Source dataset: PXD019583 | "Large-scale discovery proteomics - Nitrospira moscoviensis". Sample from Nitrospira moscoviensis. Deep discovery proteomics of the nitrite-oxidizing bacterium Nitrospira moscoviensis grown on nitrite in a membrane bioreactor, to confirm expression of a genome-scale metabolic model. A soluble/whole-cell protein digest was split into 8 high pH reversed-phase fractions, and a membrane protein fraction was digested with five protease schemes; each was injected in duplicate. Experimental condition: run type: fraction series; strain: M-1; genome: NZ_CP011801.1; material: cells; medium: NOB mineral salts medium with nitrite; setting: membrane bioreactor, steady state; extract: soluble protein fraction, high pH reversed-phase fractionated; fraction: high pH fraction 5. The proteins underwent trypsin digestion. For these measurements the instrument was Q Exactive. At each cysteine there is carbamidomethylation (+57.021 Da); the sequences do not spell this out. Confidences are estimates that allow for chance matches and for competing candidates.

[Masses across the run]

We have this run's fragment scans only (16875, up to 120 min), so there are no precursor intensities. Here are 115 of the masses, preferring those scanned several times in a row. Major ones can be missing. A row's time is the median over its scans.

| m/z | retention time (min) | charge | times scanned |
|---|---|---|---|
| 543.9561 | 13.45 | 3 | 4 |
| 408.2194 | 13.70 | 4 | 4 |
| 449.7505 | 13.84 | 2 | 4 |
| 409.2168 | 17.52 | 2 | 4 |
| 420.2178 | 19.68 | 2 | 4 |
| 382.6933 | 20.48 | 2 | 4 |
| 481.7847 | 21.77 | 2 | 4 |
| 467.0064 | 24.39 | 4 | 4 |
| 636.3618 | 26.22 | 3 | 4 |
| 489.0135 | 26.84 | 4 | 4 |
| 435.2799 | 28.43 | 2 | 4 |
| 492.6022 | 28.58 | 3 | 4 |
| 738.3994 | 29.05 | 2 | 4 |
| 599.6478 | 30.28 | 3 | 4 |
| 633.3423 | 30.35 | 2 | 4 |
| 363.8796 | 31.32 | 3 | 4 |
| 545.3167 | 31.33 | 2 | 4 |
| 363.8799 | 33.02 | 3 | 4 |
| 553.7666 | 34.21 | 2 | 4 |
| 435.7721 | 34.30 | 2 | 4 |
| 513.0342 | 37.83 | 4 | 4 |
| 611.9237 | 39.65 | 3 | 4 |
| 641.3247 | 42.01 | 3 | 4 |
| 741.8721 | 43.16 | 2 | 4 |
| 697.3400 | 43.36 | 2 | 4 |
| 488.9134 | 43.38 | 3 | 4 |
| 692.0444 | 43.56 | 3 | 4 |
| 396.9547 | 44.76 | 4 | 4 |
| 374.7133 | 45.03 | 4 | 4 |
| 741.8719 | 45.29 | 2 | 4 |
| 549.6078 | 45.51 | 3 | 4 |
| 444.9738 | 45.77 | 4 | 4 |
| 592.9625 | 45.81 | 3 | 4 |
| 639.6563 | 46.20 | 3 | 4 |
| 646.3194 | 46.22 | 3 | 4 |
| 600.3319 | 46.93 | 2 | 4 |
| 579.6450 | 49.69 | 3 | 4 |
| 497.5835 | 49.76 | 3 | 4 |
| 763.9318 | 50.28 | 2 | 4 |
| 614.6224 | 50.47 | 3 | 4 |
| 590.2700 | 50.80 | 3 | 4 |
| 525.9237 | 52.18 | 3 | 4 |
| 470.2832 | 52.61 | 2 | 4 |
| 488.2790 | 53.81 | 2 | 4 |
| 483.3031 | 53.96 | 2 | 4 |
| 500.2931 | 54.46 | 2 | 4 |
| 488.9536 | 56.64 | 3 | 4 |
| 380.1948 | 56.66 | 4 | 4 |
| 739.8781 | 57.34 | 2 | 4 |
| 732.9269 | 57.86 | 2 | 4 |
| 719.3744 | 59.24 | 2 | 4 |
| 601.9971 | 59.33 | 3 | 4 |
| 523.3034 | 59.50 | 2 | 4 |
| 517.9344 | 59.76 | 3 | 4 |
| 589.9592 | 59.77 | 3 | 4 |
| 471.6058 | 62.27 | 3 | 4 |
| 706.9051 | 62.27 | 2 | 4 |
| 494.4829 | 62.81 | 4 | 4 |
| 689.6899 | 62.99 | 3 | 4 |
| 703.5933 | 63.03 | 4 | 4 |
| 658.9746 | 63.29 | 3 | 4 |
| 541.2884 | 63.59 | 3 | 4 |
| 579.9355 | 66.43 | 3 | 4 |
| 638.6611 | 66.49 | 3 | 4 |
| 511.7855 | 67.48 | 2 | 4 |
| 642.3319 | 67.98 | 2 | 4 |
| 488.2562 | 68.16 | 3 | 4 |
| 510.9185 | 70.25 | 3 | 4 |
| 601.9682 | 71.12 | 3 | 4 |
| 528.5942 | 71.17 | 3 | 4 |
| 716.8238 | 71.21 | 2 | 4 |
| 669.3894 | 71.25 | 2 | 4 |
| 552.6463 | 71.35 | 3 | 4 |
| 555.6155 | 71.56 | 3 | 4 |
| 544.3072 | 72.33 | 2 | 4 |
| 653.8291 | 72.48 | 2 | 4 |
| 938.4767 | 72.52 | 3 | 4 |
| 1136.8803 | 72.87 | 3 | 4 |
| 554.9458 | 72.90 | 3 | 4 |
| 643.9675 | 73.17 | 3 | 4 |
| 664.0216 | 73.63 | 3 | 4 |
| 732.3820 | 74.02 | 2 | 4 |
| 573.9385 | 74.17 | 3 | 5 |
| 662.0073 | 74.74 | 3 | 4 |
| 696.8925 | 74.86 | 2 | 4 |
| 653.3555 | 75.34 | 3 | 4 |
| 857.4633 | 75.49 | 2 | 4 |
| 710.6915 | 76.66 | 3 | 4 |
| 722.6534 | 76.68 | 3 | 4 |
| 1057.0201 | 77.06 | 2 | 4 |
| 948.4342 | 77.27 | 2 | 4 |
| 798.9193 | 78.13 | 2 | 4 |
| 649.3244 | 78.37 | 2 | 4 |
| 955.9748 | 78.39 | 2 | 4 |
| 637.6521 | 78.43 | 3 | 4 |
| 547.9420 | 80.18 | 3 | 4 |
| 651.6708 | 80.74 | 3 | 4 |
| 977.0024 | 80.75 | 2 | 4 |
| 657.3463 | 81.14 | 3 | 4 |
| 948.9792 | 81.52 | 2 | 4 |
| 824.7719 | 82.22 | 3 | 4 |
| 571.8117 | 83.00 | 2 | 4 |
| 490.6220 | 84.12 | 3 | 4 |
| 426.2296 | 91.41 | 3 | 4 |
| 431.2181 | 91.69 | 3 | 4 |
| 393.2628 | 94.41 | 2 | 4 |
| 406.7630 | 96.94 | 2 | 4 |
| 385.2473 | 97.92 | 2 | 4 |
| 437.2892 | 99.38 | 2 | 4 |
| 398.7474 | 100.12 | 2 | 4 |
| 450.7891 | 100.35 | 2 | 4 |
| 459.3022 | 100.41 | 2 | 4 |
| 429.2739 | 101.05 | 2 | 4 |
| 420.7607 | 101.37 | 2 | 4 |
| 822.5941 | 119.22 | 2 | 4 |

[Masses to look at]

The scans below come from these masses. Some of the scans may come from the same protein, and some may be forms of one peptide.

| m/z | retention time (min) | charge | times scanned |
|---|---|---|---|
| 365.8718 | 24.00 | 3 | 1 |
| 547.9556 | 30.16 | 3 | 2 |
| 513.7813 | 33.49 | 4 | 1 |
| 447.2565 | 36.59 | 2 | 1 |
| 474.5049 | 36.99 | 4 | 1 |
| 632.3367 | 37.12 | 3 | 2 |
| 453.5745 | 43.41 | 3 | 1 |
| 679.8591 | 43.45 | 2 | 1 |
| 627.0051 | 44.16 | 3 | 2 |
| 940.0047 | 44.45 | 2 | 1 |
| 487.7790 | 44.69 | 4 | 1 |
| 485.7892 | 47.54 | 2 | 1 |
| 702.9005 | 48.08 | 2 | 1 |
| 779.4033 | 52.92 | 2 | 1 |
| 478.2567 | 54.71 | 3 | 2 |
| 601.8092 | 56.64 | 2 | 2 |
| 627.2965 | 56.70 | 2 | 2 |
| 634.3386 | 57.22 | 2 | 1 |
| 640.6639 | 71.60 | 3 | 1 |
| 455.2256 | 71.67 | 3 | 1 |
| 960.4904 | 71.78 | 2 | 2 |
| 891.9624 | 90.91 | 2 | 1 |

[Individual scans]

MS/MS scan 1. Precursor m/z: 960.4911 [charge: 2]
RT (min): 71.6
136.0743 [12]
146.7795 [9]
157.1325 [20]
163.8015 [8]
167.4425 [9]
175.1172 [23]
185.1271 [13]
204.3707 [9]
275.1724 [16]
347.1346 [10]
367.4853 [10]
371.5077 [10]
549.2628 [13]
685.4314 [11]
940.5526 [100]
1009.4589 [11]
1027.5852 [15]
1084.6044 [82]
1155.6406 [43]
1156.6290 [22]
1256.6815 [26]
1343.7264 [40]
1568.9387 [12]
Likeliest peptide: ALGDGYSTAGSPGTGLGAVLR
Confidence: probable, 90%
Alternatives: nothing close
Ions assigned:
- y1, 175.1172
- y7, 685.4314
- y10, 940.5526
- y11, 1027.5852
- y12, 1084.6044
- y13, 1155.6406
- y14, 1256.6815
- y15, 1343.7264
- b2, 185.1271
- a2, 157.1325
- imm. Y, 136.0743

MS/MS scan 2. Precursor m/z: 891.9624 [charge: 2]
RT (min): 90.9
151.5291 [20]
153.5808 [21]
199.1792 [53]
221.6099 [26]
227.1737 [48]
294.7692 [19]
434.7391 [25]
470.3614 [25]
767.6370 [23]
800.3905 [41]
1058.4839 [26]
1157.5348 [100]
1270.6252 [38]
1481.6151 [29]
Likeliest peptide: LLANTIVEEYRYELG
Confidence: probable, 90%
Alternatives: nothing close
Ions assigned:
- y6, 800.3905
- y8, 1058.4839
- y9, 1157.5348
- y10, 1270.6252
- b2, 227.1737
- a2, 199.1792

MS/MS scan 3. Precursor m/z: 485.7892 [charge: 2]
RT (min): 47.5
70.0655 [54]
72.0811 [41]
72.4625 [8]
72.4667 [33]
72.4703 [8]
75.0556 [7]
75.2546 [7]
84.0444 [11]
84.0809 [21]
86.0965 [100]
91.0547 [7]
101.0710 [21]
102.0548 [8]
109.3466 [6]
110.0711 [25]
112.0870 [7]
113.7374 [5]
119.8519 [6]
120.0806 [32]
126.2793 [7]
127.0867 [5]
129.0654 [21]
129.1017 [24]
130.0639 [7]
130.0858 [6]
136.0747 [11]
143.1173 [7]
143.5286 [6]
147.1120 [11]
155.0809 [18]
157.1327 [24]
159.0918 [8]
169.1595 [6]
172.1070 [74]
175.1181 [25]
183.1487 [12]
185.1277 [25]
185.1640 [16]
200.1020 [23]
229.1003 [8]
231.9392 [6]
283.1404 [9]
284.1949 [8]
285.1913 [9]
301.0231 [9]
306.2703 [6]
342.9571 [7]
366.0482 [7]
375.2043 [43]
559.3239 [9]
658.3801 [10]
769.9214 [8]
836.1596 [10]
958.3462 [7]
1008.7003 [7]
Likeliest peptide: GAAIVALPMK
Confidence: confident, 98%
Alternatives: nothing close
Ions assigned:
- y1, 147.1120
- y3, 375.2043
- y5, 559.3239
- b2, 129.0654
- b3, 200.1020
- y1-H2O, 129.1017
- y1-NH3, 130.0858
- a2, 101.0710
- a3, 172.1070
- internal AI-CO, 157.1327
- internal AI, 185.1277
- internal PM, 229.1003
- internal AIV, 284.1949
- imm. P, 70.0655
- imm. V, 72.0811
- imm. K-NH3, 84.0809
- imm. L/I, 86.0965

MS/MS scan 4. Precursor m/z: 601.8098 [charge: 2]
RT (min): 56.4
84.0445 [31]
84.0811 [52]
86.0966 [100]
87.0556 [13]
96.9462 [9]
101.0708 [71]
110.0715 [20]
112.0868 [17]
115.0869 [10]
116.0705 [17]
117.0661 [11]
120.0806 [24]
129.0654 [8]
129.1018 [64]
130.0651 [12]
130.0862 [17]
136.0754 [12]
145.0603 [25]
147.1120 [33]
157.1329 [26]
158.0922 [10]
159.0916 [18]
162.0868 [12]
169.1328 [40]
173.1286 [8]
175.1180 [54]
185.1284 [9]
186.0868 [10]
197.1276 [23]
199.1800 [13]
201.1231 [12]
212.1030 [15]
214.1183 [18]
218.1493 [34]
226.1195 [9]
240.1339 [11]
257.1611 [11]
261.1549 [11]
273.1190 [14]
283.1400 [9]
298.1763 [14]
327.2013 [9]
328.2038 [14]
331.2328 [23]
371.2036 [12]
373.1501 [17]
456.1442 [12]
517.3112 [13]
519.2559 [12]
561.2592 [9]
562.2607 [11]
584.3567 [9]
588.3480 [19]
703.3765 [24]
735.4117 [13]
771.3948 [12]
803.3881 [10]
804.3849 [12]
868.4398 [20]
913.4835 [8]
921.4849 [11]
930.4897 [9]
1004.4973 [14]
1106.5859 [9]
Likeliest peptide: SGQNLDAWLAK
Confidence: confident, 99%
Alternatives: nothing close
Ions assigned:
- y1, 147.1120
- y2, 218.1493
- y3, 331.2328
- y4, 517.3112
- y5, 588.3480
- y6, 703.3765
- b2, 145.0603
- b3, 273.1190
- y1-H2O, 129.1018
- y1-NH3, 130.0862
- y2-NH3, 201.1231
- a2, 117.0661
- internal AWL, 371.2036
- internal DAW, 373.1501
- imm. Q-NH3, 84.0445
- imm. K-NH3, 84.0811
- imm. L/I, 86.0966
- imm. N, 87.0556
- imm. Q, 101.0708
- imm. W, 159.0916

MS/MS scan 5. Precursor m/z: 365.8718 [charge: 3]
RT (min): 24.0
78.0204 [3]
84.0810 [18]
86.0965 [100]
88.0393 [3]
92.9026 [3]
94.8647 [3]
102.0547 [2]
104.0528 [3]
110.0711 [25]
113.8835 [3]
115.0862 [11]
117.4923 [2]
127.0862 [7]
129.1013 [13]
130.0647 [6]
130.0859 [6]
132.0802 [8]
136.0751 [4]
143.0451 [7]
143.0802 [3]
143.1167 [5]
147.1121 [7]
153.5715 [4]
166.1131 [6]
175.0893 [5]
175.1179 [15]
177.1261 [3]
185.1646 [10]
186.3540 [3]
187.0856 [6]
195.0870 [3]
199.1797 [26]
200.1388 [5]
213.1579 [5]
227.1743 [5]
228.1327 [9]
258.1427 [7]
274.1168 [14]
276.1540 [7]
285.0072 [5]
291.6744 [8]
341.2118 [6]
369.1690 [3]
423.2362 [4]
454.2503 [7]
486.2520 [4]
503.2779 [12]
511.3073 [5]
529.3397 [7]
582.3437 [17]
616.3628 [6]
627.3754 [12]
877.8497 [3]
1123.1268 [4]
Likeliest peptide: DWLVAAHRK
Confidence: confident, 99%
Alternatives: nothing close
Ions assigned:
- y1, 147.1121
- y4, 511.3073
- y5, 582.3437
- y5 2+, 291.6744
- y6 2+, 341.2118
- y1-H2O, 129.1013
- y1-NH3, 130.0859
- a1, 88.0393
- a2, 274.1168
- internal AA-CO, 115.0862
- internal AA, 143.0802
- internal LV-CO, 185.1646
- internal LV, 213.1579
- imm. K-NH3, 84.0810
- imm. L/I, 86.0965
- imm. H, 110.0711

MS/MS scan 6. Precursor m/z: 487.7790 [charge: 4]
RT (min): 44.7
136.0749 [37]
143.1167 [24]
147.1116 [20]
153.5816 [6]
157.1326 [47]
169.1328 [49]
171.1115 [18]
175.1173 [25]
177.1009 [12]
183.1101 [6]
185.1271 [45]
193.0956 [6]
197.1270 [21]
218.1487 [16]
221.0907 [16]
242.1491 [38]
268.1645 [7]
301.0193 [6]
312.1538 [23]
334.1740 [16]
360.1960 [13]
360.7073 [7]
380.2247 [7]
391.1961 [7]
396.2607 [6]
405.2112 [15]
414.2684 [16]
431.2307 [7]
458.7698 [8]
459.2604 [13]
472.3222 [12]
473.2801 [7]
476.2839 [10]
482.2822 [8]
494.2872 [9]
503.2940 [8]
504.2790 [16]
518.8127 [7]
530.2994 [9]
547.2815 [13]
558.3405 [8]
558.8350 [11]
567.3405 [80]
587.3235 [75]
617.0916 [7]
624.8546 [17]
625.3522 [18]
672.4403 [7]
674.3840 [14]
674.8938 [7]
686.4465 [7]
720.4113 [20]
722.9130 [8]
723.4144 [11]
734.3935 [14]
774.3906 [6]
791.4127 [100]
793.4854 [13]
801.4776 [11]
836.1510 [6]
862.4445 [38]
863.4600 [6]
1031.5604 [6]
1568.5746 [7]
Likeliest peptide: YGLAVPVDPSRPPGKPVAK
Confidence: confident, 99%
Alternatives: nothing close
Ions assigned:
- y1, 147.1116
- y2, 218.1487
- y4, 414.2684
- y8, 793.4854
- y10 2+, 518.8127
- y11 2+, 567.3405
- y12 2+, 624.8546
- y13 2+, 674.3840
- y14 2+, 722.9130
- y14 3+, 482.2822
- b2, 221.0907
- b3, 334.1740
- b4, 405.2112
- b5, 504.2790
- y4-H2O, 396.2607
- y11-H2O 2+, 558.3405
- a2, 193.0956
- a5, 476.2839
- internal GLA, 242.1491
- internal AVP, 268.1645
- internal PVD, 312.1538
- internal PPGK, 380.2247
- imm. Y, 136.0749
- y12 2+ isotope, 625.3522
- y14 2+ isotope, 723.4144

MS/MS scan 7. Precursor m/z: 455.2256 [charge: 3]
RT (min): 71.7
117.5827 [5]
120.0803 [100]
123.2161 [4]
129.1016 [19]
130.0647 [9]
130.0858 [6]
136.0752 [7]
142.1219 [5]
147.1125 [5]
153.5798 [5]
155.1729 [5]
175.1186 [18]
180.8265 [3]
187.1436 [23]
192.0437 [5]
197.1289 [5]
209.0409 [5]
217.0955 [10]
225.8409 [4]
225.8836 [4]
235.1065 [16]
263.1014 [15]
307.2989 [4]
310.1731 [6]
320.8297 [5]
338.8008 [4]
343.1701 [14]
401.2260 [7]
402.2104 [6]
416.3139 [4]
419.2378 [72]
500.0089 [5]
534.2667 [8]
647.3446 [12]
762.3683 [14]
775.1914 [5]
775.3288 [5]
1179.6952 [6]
Likeliest peptide: unidentified

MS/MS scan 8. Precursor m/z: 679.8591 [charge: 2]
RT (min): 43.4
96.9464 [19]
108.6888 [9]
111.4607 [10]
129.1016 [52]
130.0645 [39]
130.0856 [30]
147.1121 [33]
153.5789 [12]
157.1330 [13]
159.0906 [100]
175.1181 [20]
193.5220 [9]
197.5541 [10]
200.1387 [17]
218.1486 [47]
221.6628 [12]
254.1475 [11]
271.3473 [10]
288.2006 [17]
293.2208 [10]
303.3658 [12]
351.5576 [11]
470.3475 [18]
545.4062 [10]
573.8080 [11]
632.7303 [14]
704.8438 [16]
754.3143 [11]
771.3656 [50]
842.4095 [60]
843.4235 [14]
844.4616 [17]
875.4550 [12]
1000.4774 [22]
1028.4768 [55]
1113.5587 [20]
Likeliest peptide: RSGQNLDAWLAK
Confidence: probable, 90%
Alternatives: nothing close
Ions assigned:
- y1, 147.1121
- y2, 218.1486
- b7, 771.3656
- b8, 842.4095
- b9, 1028.4768
- y1-H2O, 129.1016
- y1-NH3, 130.0856
- y2-H2O, 200.1387
- imm. W, 159.0906

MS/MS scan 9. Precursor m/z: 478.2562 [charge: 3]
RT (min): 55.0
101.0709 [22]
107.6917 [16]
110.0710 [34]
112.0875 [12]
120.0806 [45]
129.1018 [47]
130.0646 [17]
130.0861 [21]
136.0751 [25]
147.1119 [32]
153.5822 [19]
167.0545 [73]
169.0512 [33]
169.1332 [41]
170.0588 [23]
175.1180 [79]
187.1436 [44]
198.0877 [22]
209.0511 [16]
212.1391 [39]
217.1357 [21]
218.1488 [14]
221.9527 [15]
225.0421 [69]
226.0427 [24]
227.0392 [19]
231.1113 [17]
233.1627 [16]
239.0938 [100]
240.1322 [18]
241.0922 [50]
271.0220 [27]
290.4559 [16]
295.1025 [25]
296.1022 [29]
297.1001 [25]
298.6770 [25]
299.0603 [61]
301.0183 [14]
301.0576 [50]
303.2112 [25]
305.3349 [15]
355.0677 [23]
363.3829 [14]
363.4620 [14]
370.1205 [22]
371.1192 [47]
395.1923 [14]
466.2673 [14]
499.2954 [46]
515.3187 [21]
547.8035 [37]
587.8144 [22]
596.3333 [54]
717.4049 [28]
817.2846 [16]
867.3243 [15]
Likeliest peptide: no confident match

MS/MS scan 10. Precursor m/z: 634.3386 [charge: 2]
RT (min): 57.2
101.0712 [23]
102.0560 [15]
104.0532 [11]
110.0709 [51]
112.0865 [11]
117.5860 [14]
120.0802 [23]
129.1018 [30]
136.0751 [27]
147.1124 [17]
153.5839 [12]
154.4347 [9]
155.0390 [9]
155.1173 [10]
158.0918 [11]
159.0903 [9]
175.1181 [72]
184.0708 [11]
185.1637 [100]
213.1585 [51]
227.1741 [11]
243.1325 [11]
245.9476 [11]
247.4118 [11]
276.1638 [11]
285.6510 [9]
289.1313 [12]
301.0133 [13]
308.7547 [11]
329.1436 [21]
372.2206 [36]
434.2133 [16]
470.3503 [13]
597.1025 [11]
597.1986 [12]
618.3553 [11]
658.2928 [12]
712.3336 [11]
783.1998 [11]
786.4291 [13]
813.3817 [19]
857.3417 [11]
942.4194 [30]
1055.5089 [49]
Likeliest peptide: VILETCYLTR
Confidence: confident, 99%
Alternatives: nothing close
Ions assigned:
- y1, 175.1181
- y2, 276.1638
- y5, 712.3336
- y6, 813.3817
- y7, 942.4194
- y8, 1055.5089
- b2, 213.1585
- y1-NH3, 158.0918
- y3-NH3, 372.2206
- a2, 185.1637
- internal IL, 227.1741
- internal LE, 243.1325
- imm. R-NH3, 112.0865
- imm. Y, 136.0751

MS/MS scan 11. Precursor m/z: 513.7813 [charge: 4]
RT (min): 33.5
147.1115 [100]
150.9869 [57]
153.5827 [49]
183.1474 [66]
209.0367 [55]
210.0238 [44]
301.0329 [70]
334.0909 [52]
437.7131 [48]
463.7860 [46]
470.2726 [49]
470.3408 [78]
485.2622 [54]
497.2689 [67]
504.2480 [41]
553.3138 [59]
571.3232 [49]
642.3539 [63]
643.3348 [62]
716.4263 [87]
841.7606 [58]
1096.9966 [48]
Likeliest peptide: RALETAVTPRPM(+15.99)SHDLIK picked at isotope +1
Confidence: possible, 60%
Alternatives: nothing close
Ions assigned:
- y1, 147.1115
- b4, 470.2726
- b5, 571.3232
- b6, 642.3539
- b5-H2O, 553.3138

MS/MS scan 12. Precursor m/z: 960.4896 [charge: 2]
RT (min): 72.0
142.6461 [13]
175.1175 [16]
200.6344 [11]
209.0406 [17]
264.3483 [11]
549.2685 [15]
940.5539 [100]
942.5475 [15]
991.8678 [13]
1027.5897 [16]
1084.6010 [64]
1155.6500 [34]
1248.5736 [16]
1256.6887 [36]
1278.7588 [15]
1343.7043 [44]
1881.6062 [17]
The same precursor as scan 1 and at about the same time. Recurring here: scan 1's y1, y10, y11, y12, y13, y14 and y15.
Likeliest peptide: ALGDGYSTAGSPGTGLGAVLR
Confidence: probable, 90%
Alternatives: nothing close
Ions assigned:
- y1, 175.1175
- y10, 940.5539
- y11, 1027.5897
- y12, 1084.6010
- y13, 1155.6500
- y14, 1256.6887
- y15, 1343.7043

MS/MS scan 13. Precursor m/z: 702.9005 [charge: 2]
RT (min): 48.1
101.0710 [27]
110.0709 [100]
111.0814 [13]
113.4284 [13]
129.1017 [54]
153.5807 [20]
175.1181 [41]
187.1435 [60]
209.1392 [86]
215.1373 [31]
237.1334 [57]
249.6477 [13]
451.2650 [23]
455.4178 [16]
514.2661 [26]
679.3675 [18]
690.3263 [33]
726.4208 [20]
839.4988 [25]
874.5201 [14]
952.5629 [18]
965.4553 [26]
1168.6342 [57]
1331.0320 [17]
Likeliest peptide: HVDTLLVIPNQR
Confidence: probable, 90%
Alternatives: nothing close
Ions assigned:
- y1, 175.1181
- y4, 514.2661
- y6, 726.4208
- y7, 839.4988
- y10, 1168.6342
- b2, 237.1334
- b6, 679.3675
- a2, 209.1392
- internal TL-CO, 187.1435
- internal TL, 215.1373
- imm. Q, 101.0710
- imm. H, 110.0709

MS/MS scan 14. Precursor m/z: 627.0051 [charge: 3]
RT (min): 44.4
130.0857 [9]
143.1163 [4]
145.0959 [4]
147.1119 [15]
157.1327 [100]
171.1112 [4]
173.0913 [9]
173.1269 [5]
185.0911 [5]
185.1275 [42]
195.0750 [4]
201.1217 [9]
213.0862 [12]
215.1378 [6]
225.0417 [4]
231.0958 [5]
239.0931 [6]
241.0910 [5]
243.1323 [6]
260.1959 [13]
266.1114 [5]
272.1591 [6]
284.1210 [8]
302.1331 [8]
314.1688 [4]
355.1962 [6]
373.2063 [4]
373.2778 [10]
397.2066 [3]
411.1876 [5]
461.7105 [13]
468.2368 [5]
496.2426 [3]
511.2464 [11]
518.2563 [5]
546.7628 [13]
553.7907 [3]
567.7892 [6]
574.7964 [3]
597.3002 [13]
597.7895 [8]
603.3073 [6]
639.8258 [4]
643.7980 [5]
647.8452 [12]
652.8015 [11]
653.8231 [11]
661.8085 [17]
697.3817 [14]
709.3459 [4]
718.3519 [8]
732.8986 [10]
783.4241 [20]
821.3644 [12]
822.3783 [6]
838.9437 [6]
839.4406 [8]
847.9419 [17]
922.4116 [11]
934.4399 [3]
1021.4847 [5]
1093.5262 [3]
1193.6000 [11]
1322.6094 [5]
Likeliest peptide: ALETAVTPRPMSHDLIK
Confidence: confident, 99%
Alternatives: nothing close
Ions assigned:
- y1, 147.1119
- y2, 260.1959
- y3, 373.2778
- y11 2+, 647.8452
- y12 2+, 697.3817
- y13 2+, 732.8986
- y15 2+, 847.9419
- b2, 185.1275
- b3, 314.1688
- b8, 783.4241
- y1-NH3, 130.0857
- y15-H2O 2+, 838.9437
- b4-H2O, 397.2066
- b5-H2O, 468.2368
- a2, 157.1327
- internal AV-CO, 143.1163
- internal TA-CO, 145.0959
- internal AV, 171.1112
- internal TA, 173.0913
- internal VT-CO, 173.1269
- internal VT, 201.1217
- internal ET-H2O, 213.0862
- internal LE-CO, 215.1378
- internal ET, 231.0958
- internal LE, 243.1323
- internal TAV, 272.1591
- internal ETA-H2O, 284.1210
- internal ETA, 302.1331
- internal TAVT, 373.2063
- y15-H2O 2+ isotope, 839.4406

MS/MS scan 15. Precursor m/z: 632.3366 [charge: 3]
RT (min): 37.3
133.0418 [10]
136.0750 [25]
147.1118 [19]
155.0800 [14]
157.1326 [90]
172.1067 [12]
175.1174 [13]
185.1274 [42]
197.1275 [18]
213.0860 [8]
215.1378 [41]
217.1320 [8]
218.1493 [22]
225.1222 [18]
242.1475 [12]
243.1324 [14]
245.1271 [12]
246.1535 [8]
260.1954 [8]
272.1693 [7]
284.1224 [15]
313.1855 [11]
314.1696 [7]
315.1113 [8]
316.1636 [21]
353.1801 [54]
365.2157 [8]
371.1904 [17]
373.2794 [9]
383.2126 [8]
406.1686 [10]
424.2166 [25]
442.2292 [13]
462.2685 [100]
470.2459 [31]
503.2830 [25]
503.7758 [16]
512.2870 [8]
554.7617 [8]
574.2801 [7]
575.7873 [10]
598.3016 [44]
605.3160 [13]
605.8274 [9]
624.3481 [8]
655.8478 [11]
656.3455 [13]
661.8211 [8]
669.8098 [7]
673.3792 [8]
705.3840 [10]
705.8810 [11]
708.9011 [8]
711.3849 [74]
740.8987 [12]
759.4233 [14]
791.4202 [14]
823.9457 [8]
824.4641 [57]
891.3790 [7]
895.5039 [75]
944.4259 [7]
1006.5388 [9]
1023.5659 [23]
Against scan 14, this peptide measures about 15.99 Da heavier. The peaks in common include that scan's b2, b3, y1, y2 and y3. Moved by the same mass, divided by the ion's charge: scan 14's y11 2+ to 655.8478, y12 2+ to 705.3840, y13 2+ to 740.8987.
Likeliest peptide: ALETAVTPRPM(+15.99)SHDLIK
Confidence: confident, 99%
Alternatives: nothing close
Ions assigned:
- y1, 147.1118
- y2, 260.1954
- y3, 373.2794
- y5 2+, 313.1855
- y10 2+, 605.3160
- y11 2+, 655.8478
- y12 2+, 705.3840
- y13 2+, 740.8987
- y14 2+, 791.4202
- b2, 185.1274
- b3, 314.1696
- y12-CH4SO 2+, 673.3792
- y13-CH4SO 2+, 708.9011
- y14-CH4SO 2+, 759.4233
- a2, 157.1326
- y11 2+ isotope, 656.3455
- y12 2+ isotope, 705.8810

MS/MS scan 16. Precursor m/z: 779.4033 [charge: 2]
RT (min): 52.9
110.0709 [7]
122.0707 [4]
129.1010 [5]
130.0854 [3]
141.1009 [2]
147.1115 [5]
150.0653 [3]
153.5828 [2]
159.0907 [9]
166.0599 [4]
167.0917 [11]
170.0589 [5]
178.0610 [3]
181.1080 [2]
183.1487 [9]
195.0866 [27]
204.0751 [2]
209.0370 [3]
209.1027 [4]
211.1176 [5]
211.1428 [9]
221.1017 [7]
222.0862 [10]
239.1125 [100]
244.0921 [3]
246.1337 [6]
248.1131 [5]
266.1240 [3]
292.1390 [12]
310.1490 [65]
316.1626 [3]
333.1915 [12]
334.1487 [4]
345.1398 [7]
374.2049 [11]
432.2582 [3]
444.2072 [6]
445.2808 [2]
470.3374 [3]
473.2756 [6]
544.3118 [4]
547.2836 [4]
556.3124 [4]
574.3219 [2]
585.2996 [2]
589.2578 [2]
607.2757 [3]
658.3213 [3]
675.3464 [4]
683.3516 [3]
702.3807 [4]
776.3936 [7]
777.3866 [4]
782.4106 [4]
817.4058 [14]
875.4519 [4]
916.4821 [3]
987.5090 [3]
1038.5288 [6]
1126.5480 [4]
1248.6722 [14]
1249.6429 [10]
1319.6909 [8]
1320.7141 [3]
Likeliest peptide: THAPIYVTQDVWK
Confidence: confident, 99%
Alternatives: nothing close
Ions assigned:
- y1, 147.1115
- y2, 333.1915
- y3, 432.2582
- y4, 547.2836
- y5, 675.3464
- y6, 776.3936
- y7, 875.4519
- y8, 1038.5288
- y10, 1248.6722
- y11, 1319.6909
- b2, 239.1125
- b3, 310.1490
- b6, 683.3516
- b7, 782.4106
- b10, 1126.5480
- y1-H2O, 129.1010
- y1-NH3, 130.0854
- y2-NH3, 316.1626
- y5-NH3, 658.3213
- b2-H2O, 221.1017
- b3-H2O, 292.1390
- a2, 211.1176
- internal HA-CO, 181.1080
- internal PI-CO, 183.1487
- internal HA, 209.1027
- internal PI, 211.1428
- internal QD, 244.0921
- internal TQD, 345.1398
- internal PIY, 374.2049
- internal VTQD, 444.2072
- internal PIYV, 473.2756
- internal PIYVT, 574.3219
- internal PIYVTQ, 702.3807
- imm. H, 110.0709
- imm. W, 159.0907

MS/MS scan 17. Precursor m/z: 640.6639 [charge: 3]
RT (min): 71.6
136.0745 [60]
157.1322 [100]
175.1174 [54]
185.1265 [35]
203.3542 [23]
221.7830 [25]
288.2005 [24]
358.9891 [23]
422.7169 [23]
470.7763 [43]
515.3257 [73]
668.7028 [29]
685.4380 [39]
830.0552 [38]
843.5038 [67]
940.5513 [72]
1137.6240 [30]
The same neutral mass as scan 1, in a different charge state and at about the same time. Shared peaks include that scan's b2, y1, y7 and y10.
Likeliest peptide: ALGDGYSTAGSPGTGLGAVLR
Confidence: probable, 90%
Alternatives: nothing close
Ions assigned:
- y1, 175.1174
- y2, 288.2005
- y5, 515.3257
- y7, 685.4380
- y9, 843.5038
- y10, 940.5513
- y10 2+, 470.7763
- b2, 185.1265
- y13-H2O, 1137.6240
- a2, 157.1322
- imm. Y, 136.0745

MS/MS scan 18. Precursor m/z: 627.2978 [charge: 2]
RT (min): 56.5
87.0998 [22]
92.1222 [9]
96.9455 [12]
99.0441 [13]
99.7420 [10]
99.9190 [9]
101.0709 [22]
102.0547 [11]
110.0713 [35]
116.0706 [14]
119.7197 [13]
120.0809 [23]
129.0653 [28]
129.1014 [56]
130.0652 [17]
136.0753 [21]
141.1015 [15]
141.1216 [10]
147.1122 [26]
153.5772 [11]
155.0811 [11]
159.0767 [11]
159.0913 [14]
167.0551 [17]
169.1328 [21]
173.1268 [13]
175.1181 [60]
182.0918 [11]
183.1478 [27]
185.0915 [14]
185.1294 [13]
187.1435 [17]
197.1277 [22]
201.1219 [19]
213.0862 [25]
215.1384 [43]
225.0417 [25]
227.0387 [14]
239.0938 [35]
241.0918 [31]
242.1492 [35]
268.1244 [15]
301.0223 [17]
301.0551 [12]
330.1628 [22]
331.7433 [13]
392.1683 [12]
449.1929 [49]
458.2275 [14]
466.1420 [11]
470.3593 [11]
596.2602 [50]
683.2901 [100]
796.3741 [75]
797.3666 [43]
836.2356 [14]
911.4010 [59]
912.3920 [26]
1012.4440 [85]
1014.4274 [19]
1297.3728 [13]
Likeliest peptide: GAITDLSFGGCR
Confidence: confident, 99%
Alternatives: nothing close
Ions assigned:
- y1, 175.1181
- y3, 392.1683
- y4, 449.1929
- y5, 596.2602
- y6, 683.2901
- y7, 796.3741
- y8, 911.4010
- y9, 1012.4440
- b2, 129.0653
- b3, 242.1492
- b5, 458.2275
- a2, 101.0709
- internal LS-CO, 173.1268
- internal AI, 185.1294
- internal IT-CO, 187.1435
- internal IT-H2O, 197.1277
- internal LS, 201.1219
- internal IT, 215.1384
- internal ITD, 330.1628
- imm. F, 120.0809

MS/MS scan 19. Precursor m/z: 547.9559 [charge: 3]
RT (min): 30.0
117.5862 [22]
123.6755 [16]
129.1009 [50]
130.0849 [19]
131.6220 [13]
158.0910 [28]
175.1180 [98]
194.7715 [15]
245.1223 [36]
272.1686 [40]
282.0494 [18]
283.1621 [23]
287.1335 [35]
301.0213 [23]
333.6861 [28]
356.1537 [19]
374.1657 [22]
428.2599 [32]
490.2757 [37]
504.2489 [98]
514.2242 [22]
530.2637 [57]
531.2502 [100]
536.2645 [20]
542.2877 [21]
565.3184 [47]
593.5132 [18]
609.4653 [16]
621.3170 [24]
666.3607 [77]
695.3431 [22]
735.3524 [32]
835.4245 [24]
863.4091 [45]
Likeliest peptide: no confident match

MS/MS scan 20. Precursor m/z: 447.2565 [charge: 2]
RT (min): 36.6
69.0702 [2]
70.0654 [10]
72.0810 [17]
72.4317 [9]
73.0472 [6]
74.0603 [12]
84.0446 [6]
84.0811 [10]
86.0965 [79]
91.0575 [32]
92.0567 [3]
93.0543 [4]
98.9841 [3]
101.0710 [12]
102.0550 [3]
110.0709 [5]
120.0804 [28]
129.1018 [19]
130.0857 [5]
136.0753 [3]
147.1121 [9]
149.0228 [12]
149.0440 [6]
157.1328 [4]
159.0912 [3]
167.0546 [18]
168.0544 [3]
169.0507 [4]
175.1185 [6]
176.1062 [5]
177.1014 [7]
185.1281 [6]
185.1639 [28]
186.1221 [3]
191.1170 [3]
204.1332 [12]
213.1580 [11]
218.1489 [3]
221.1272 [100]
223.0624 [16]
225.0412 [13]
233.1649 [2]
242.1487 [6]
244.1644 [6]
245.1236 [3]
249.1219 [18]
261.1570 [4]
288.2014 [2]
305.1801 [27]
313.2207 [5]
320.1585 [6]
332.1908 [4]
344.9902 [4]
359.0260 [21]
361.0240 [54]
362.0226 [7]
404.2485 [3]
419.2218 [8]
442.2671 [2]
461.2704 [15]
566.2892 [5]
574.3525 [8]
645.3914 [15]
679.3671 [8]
Likeliest peptide: TFAIGVTGK
Confidence: confident, 99%
Alternatives: nothing close
Ions assigned:
- y1, 147.1121
- y2, 204.1332
- y3, 305.1801
- y4, 404.2485
- y5, 461.2704
- y6, 574.3525
- y7, 645.3914
- b2, 249.1219
- b3, 320.1585
- y1-H2O, 129.1018
- y1-NH3, 130.0857
- y2-H2O, 186.1221
- a1, 74.0603
- a2, 221.1272
- internal AI-CO, 157.1328
- internal AI, 185.1281
- internal AIG, 242.1487
- imm. V, 72.0810
- imm. K-NH3, 84.0811
- imm. L/I, 86.0965
- imm. F, 120.0804

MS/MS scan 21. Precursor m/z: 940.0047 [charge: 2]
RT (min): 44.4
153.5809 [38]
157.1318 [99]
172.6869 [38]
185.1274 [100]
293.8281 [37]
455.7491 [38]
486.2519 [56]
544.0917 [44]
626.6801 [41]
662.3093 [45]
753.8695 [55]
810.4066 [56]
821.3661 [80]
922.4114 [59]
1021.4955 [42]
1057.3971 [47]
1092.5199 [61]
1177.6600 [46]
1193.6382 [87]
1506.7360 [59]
Likeliest peptide: ALETAVTPRPMSHDLIK
Confidence: probable, 90%
Alternatives: nothing close
Ions assigned:
- y10, 1193.6382
- b2, 185.1274
- b5, 486.2519
- b14, 1506.7360
- b14 2+, 753.8695
- b15 2+, 810.4066
- a2, 157.1318

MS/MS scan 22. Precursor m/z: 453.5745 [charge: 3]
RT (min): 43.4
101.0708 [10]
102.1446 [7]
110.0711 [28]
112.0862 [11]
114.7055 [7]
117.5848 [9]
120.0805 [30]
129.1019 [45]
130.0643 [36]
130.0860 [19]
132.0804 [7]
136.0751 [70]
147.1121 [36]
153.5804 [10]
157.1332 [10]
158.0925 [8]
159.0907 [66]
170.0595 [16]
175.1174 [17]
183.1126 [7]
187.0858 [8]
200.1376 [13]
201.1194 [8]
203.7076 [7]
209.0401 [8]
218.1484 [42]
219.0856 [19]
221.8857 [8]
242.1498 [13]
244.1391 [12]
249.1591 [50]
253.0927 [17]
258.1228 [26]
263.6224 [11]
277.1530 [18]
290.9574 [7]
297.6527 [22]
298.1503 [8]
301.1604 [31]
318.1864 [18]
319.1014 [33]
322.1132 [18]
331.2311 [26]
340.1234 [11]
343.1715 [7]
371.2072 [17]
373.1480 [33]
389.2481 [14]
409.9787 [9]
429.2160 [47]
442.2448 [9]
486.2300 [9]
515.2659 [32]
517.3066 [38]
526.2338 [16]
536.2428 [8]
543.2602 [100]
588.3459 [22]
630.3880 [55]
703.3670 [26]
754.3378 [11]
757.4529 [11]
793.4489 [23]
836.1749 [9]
Relative to scan 4, the neutral mass is about 156.10 Da heavier. Shared peaks include scan 4's y1, y2, y3, y4, y5 and y6. Moved by the same mass: that scan's b2 to 301.1604 (b3 here), b3 to 429.2160 (b4 here).
Likeliest peptide: RSGQNLDAWLAK
Confidence: confident, 99%
Alternatives: nothing close
Ions assigned:
- y1, 147.1121
- y2, 218.1484
- y3, 331.2311
- y4, 517.3066
- y5, 588.3459
- y6, 703.3670
- b2, 244.1391
- b3, 301.1604
- b4, 429.2160
- b5, 543.2602
- y1-H2O, 129.1019
- y1-NH3, 130.0860
- y2-H2O, 200.1376
- y2-NH3, 201.1194
- b5-NH3, 526.2338
- b5-NH3 2+, 263.6224
- b7-NH3, 754.3378
- a5, 515.2659
- internal AWL, 371.2072
- internal DAW, 373.1480
- internal AWLA, 442.2448
- internal LDAW, 486.2300
- imm. Q, 101.0708
- imm. R-NH3, 112.0862
- imm. W, 159.0907

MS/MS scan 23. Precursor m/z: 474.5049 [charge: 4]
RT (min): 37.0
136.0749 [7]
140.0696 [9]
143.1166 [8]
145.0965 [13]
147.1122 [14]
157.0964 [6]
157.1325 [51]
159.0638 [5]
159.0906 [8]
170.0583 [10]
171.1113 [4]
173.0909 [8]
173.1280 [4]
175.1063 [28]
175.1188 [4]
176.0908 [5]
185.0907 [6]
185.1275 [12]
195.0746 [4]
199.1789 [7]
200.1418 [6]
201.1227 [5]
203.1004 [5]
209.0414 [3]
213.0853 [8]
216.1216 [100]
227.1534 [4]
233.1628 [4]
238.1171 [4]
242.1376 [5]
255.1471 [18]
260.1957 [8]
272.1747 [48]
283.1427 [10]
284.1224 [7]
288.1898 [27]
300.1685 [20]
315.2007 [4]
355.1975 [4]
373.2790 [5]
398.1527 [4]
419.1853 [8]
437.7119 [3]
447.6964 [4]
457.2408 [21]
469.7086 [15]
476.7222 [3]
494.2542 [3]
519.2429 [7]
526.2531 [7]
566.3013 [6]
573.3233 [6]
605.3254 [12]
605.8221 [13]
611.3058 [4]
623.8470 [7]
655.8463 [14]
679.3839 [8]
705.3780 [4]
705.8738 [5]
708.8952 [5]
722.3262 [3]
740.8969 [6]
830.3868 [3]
The same neutral mass as scan 15, in a different charge state and at about the same time. The peaks in common include that scan's b2, y1, y2, y3, y10 2+, y11 2+, y12 2+ and y13 2+.
Likeliest peptide: ALETAVTPRPM(+15.99)SHDLIK
Confidence: confident, 99%
Alternatives: nothing close
Ions assigned:
- y1, 147.1122
- y2, 260.1957
- y3, 373.2790
- y10 2+, 605.3254
- y11 2+, 655.8463
- y12 2+, 705.3780
- y13 2+, 740.8969
- b2, 185.1275
- y10-CH4SO 2+, 573.3233
- y11-CH4SO 2+, 623.8470
- y13-CH4SO 2+, 708.8952
- a2, 157.1325
- y10 2+ isotope, 605.8221
- y12 2+ isotope, 705.8738

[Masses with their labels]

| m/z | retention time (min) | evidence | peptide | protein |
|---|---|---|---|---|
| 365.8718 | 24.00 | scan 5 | DWLVAAHRK | ispD |
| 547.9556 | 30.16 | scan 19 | not assigned | - |
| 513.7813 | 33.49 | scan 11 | RALETAVTPRPM(+15.99)SHDLIK picked at isotope +1 (uncertain) | BFN domain-containing protein (A0A0K2GB60), if the peptide is right |
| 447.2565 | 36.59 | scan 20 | TFAIGVTGK | PorV/PorQ family protein (A0A0K2GCV8) |
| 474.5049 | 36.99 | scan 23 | ALETAVTPRPM(+15.99)SHDLIK | BFN domain-containing protein (A0A0K2GB60) |
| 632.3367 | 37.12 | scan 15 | ALETAVTPRPM(+15.99)SHDLIK | BFN domain-containing protein (A0A0K2GB60) |
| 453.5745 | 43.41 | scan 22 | RSGQNLDAWLAK | BFN domain-containing protein (A0A0K2GB60) |
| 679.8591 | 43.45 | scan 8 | RSGQNLDAWLAK | BFN domain-containing protein (A0A0K2GB60) |
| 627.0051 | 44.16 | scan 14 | ALETAVTPRPMSHDLIK | BFN domain-containing protein (A0A0K2GB60) |
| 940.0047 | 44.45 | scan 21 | ALETAVTPRPMSHDLIK | BFN domain-containing protein (A0A0K2GB60) |
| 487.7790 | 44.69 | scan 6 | YGLAVPVDPSRPPGKPVAK | Putative Extracellular ligand-binding receptor (A0A0K2GGK7) |
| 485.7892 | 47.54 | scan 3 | GAAIVALPMK | ispD |
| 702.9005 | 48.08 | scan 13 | HVDTLLVIPNQR | ftsZ |
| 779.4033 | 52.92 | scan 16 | THAPIYVTQDVWK | BFN domain-containing protein (A0A0K2GB60) |
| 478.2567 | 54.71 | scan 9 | not assigned | - |
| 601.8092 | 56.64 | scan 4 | SGQNLDAWLAK | BFN domain-containing protein (A0A0K2GB60) |
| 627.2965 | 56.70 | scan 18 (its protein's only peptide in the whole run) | GAITDLSFGGCR | PilZ domain-containing protein (A0A0K2GI58) (rests on one peptide) |
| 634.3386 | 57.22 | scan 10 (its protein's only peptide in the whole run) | VILETCYLTR | deoC (rests on one peptide) |
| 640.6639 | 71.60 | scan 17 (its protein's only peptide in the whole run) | ALGDGYSTAGSPGTGLGAVLR | Putative anti-sigma regulatory factor, serine/threonine protein kinase (A0A0K2GDR4) (rests on one peptide) |
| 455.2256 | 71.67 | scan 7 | not assigned | - |
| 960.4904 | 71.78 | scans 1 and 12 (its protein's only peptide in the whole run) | ALGDGYSTAGSPGTGLGAVLR | Putative anti-sigma regulatory factor, serine/threonine protein kinase (A0A0K2GDR4) (rests on one peptide) |
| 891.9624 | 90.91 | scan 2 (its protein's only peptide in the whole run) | LLANTIVEEYRYELG | purS (rests on one peptide) |

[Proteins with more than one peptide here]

- Scans 3 and 5: 2 peptides of 2-C-methyl-D-erythritol 4-phosphate cytidylyltransferase (ispD, A0A0K2GGX3). These scans cover residues 113-122 and 155-163 of its 218 residues.
- Scans 4, 8, 14, 15, 16, 21, 22 and 23: 4 peptides of BFN domain-containing protein (NITMOv2_1763, A0A0K2GB60). These scans cover residues 58-74, 126-138 and 140-151 of its 162 residues. Scan 11 may belong here too.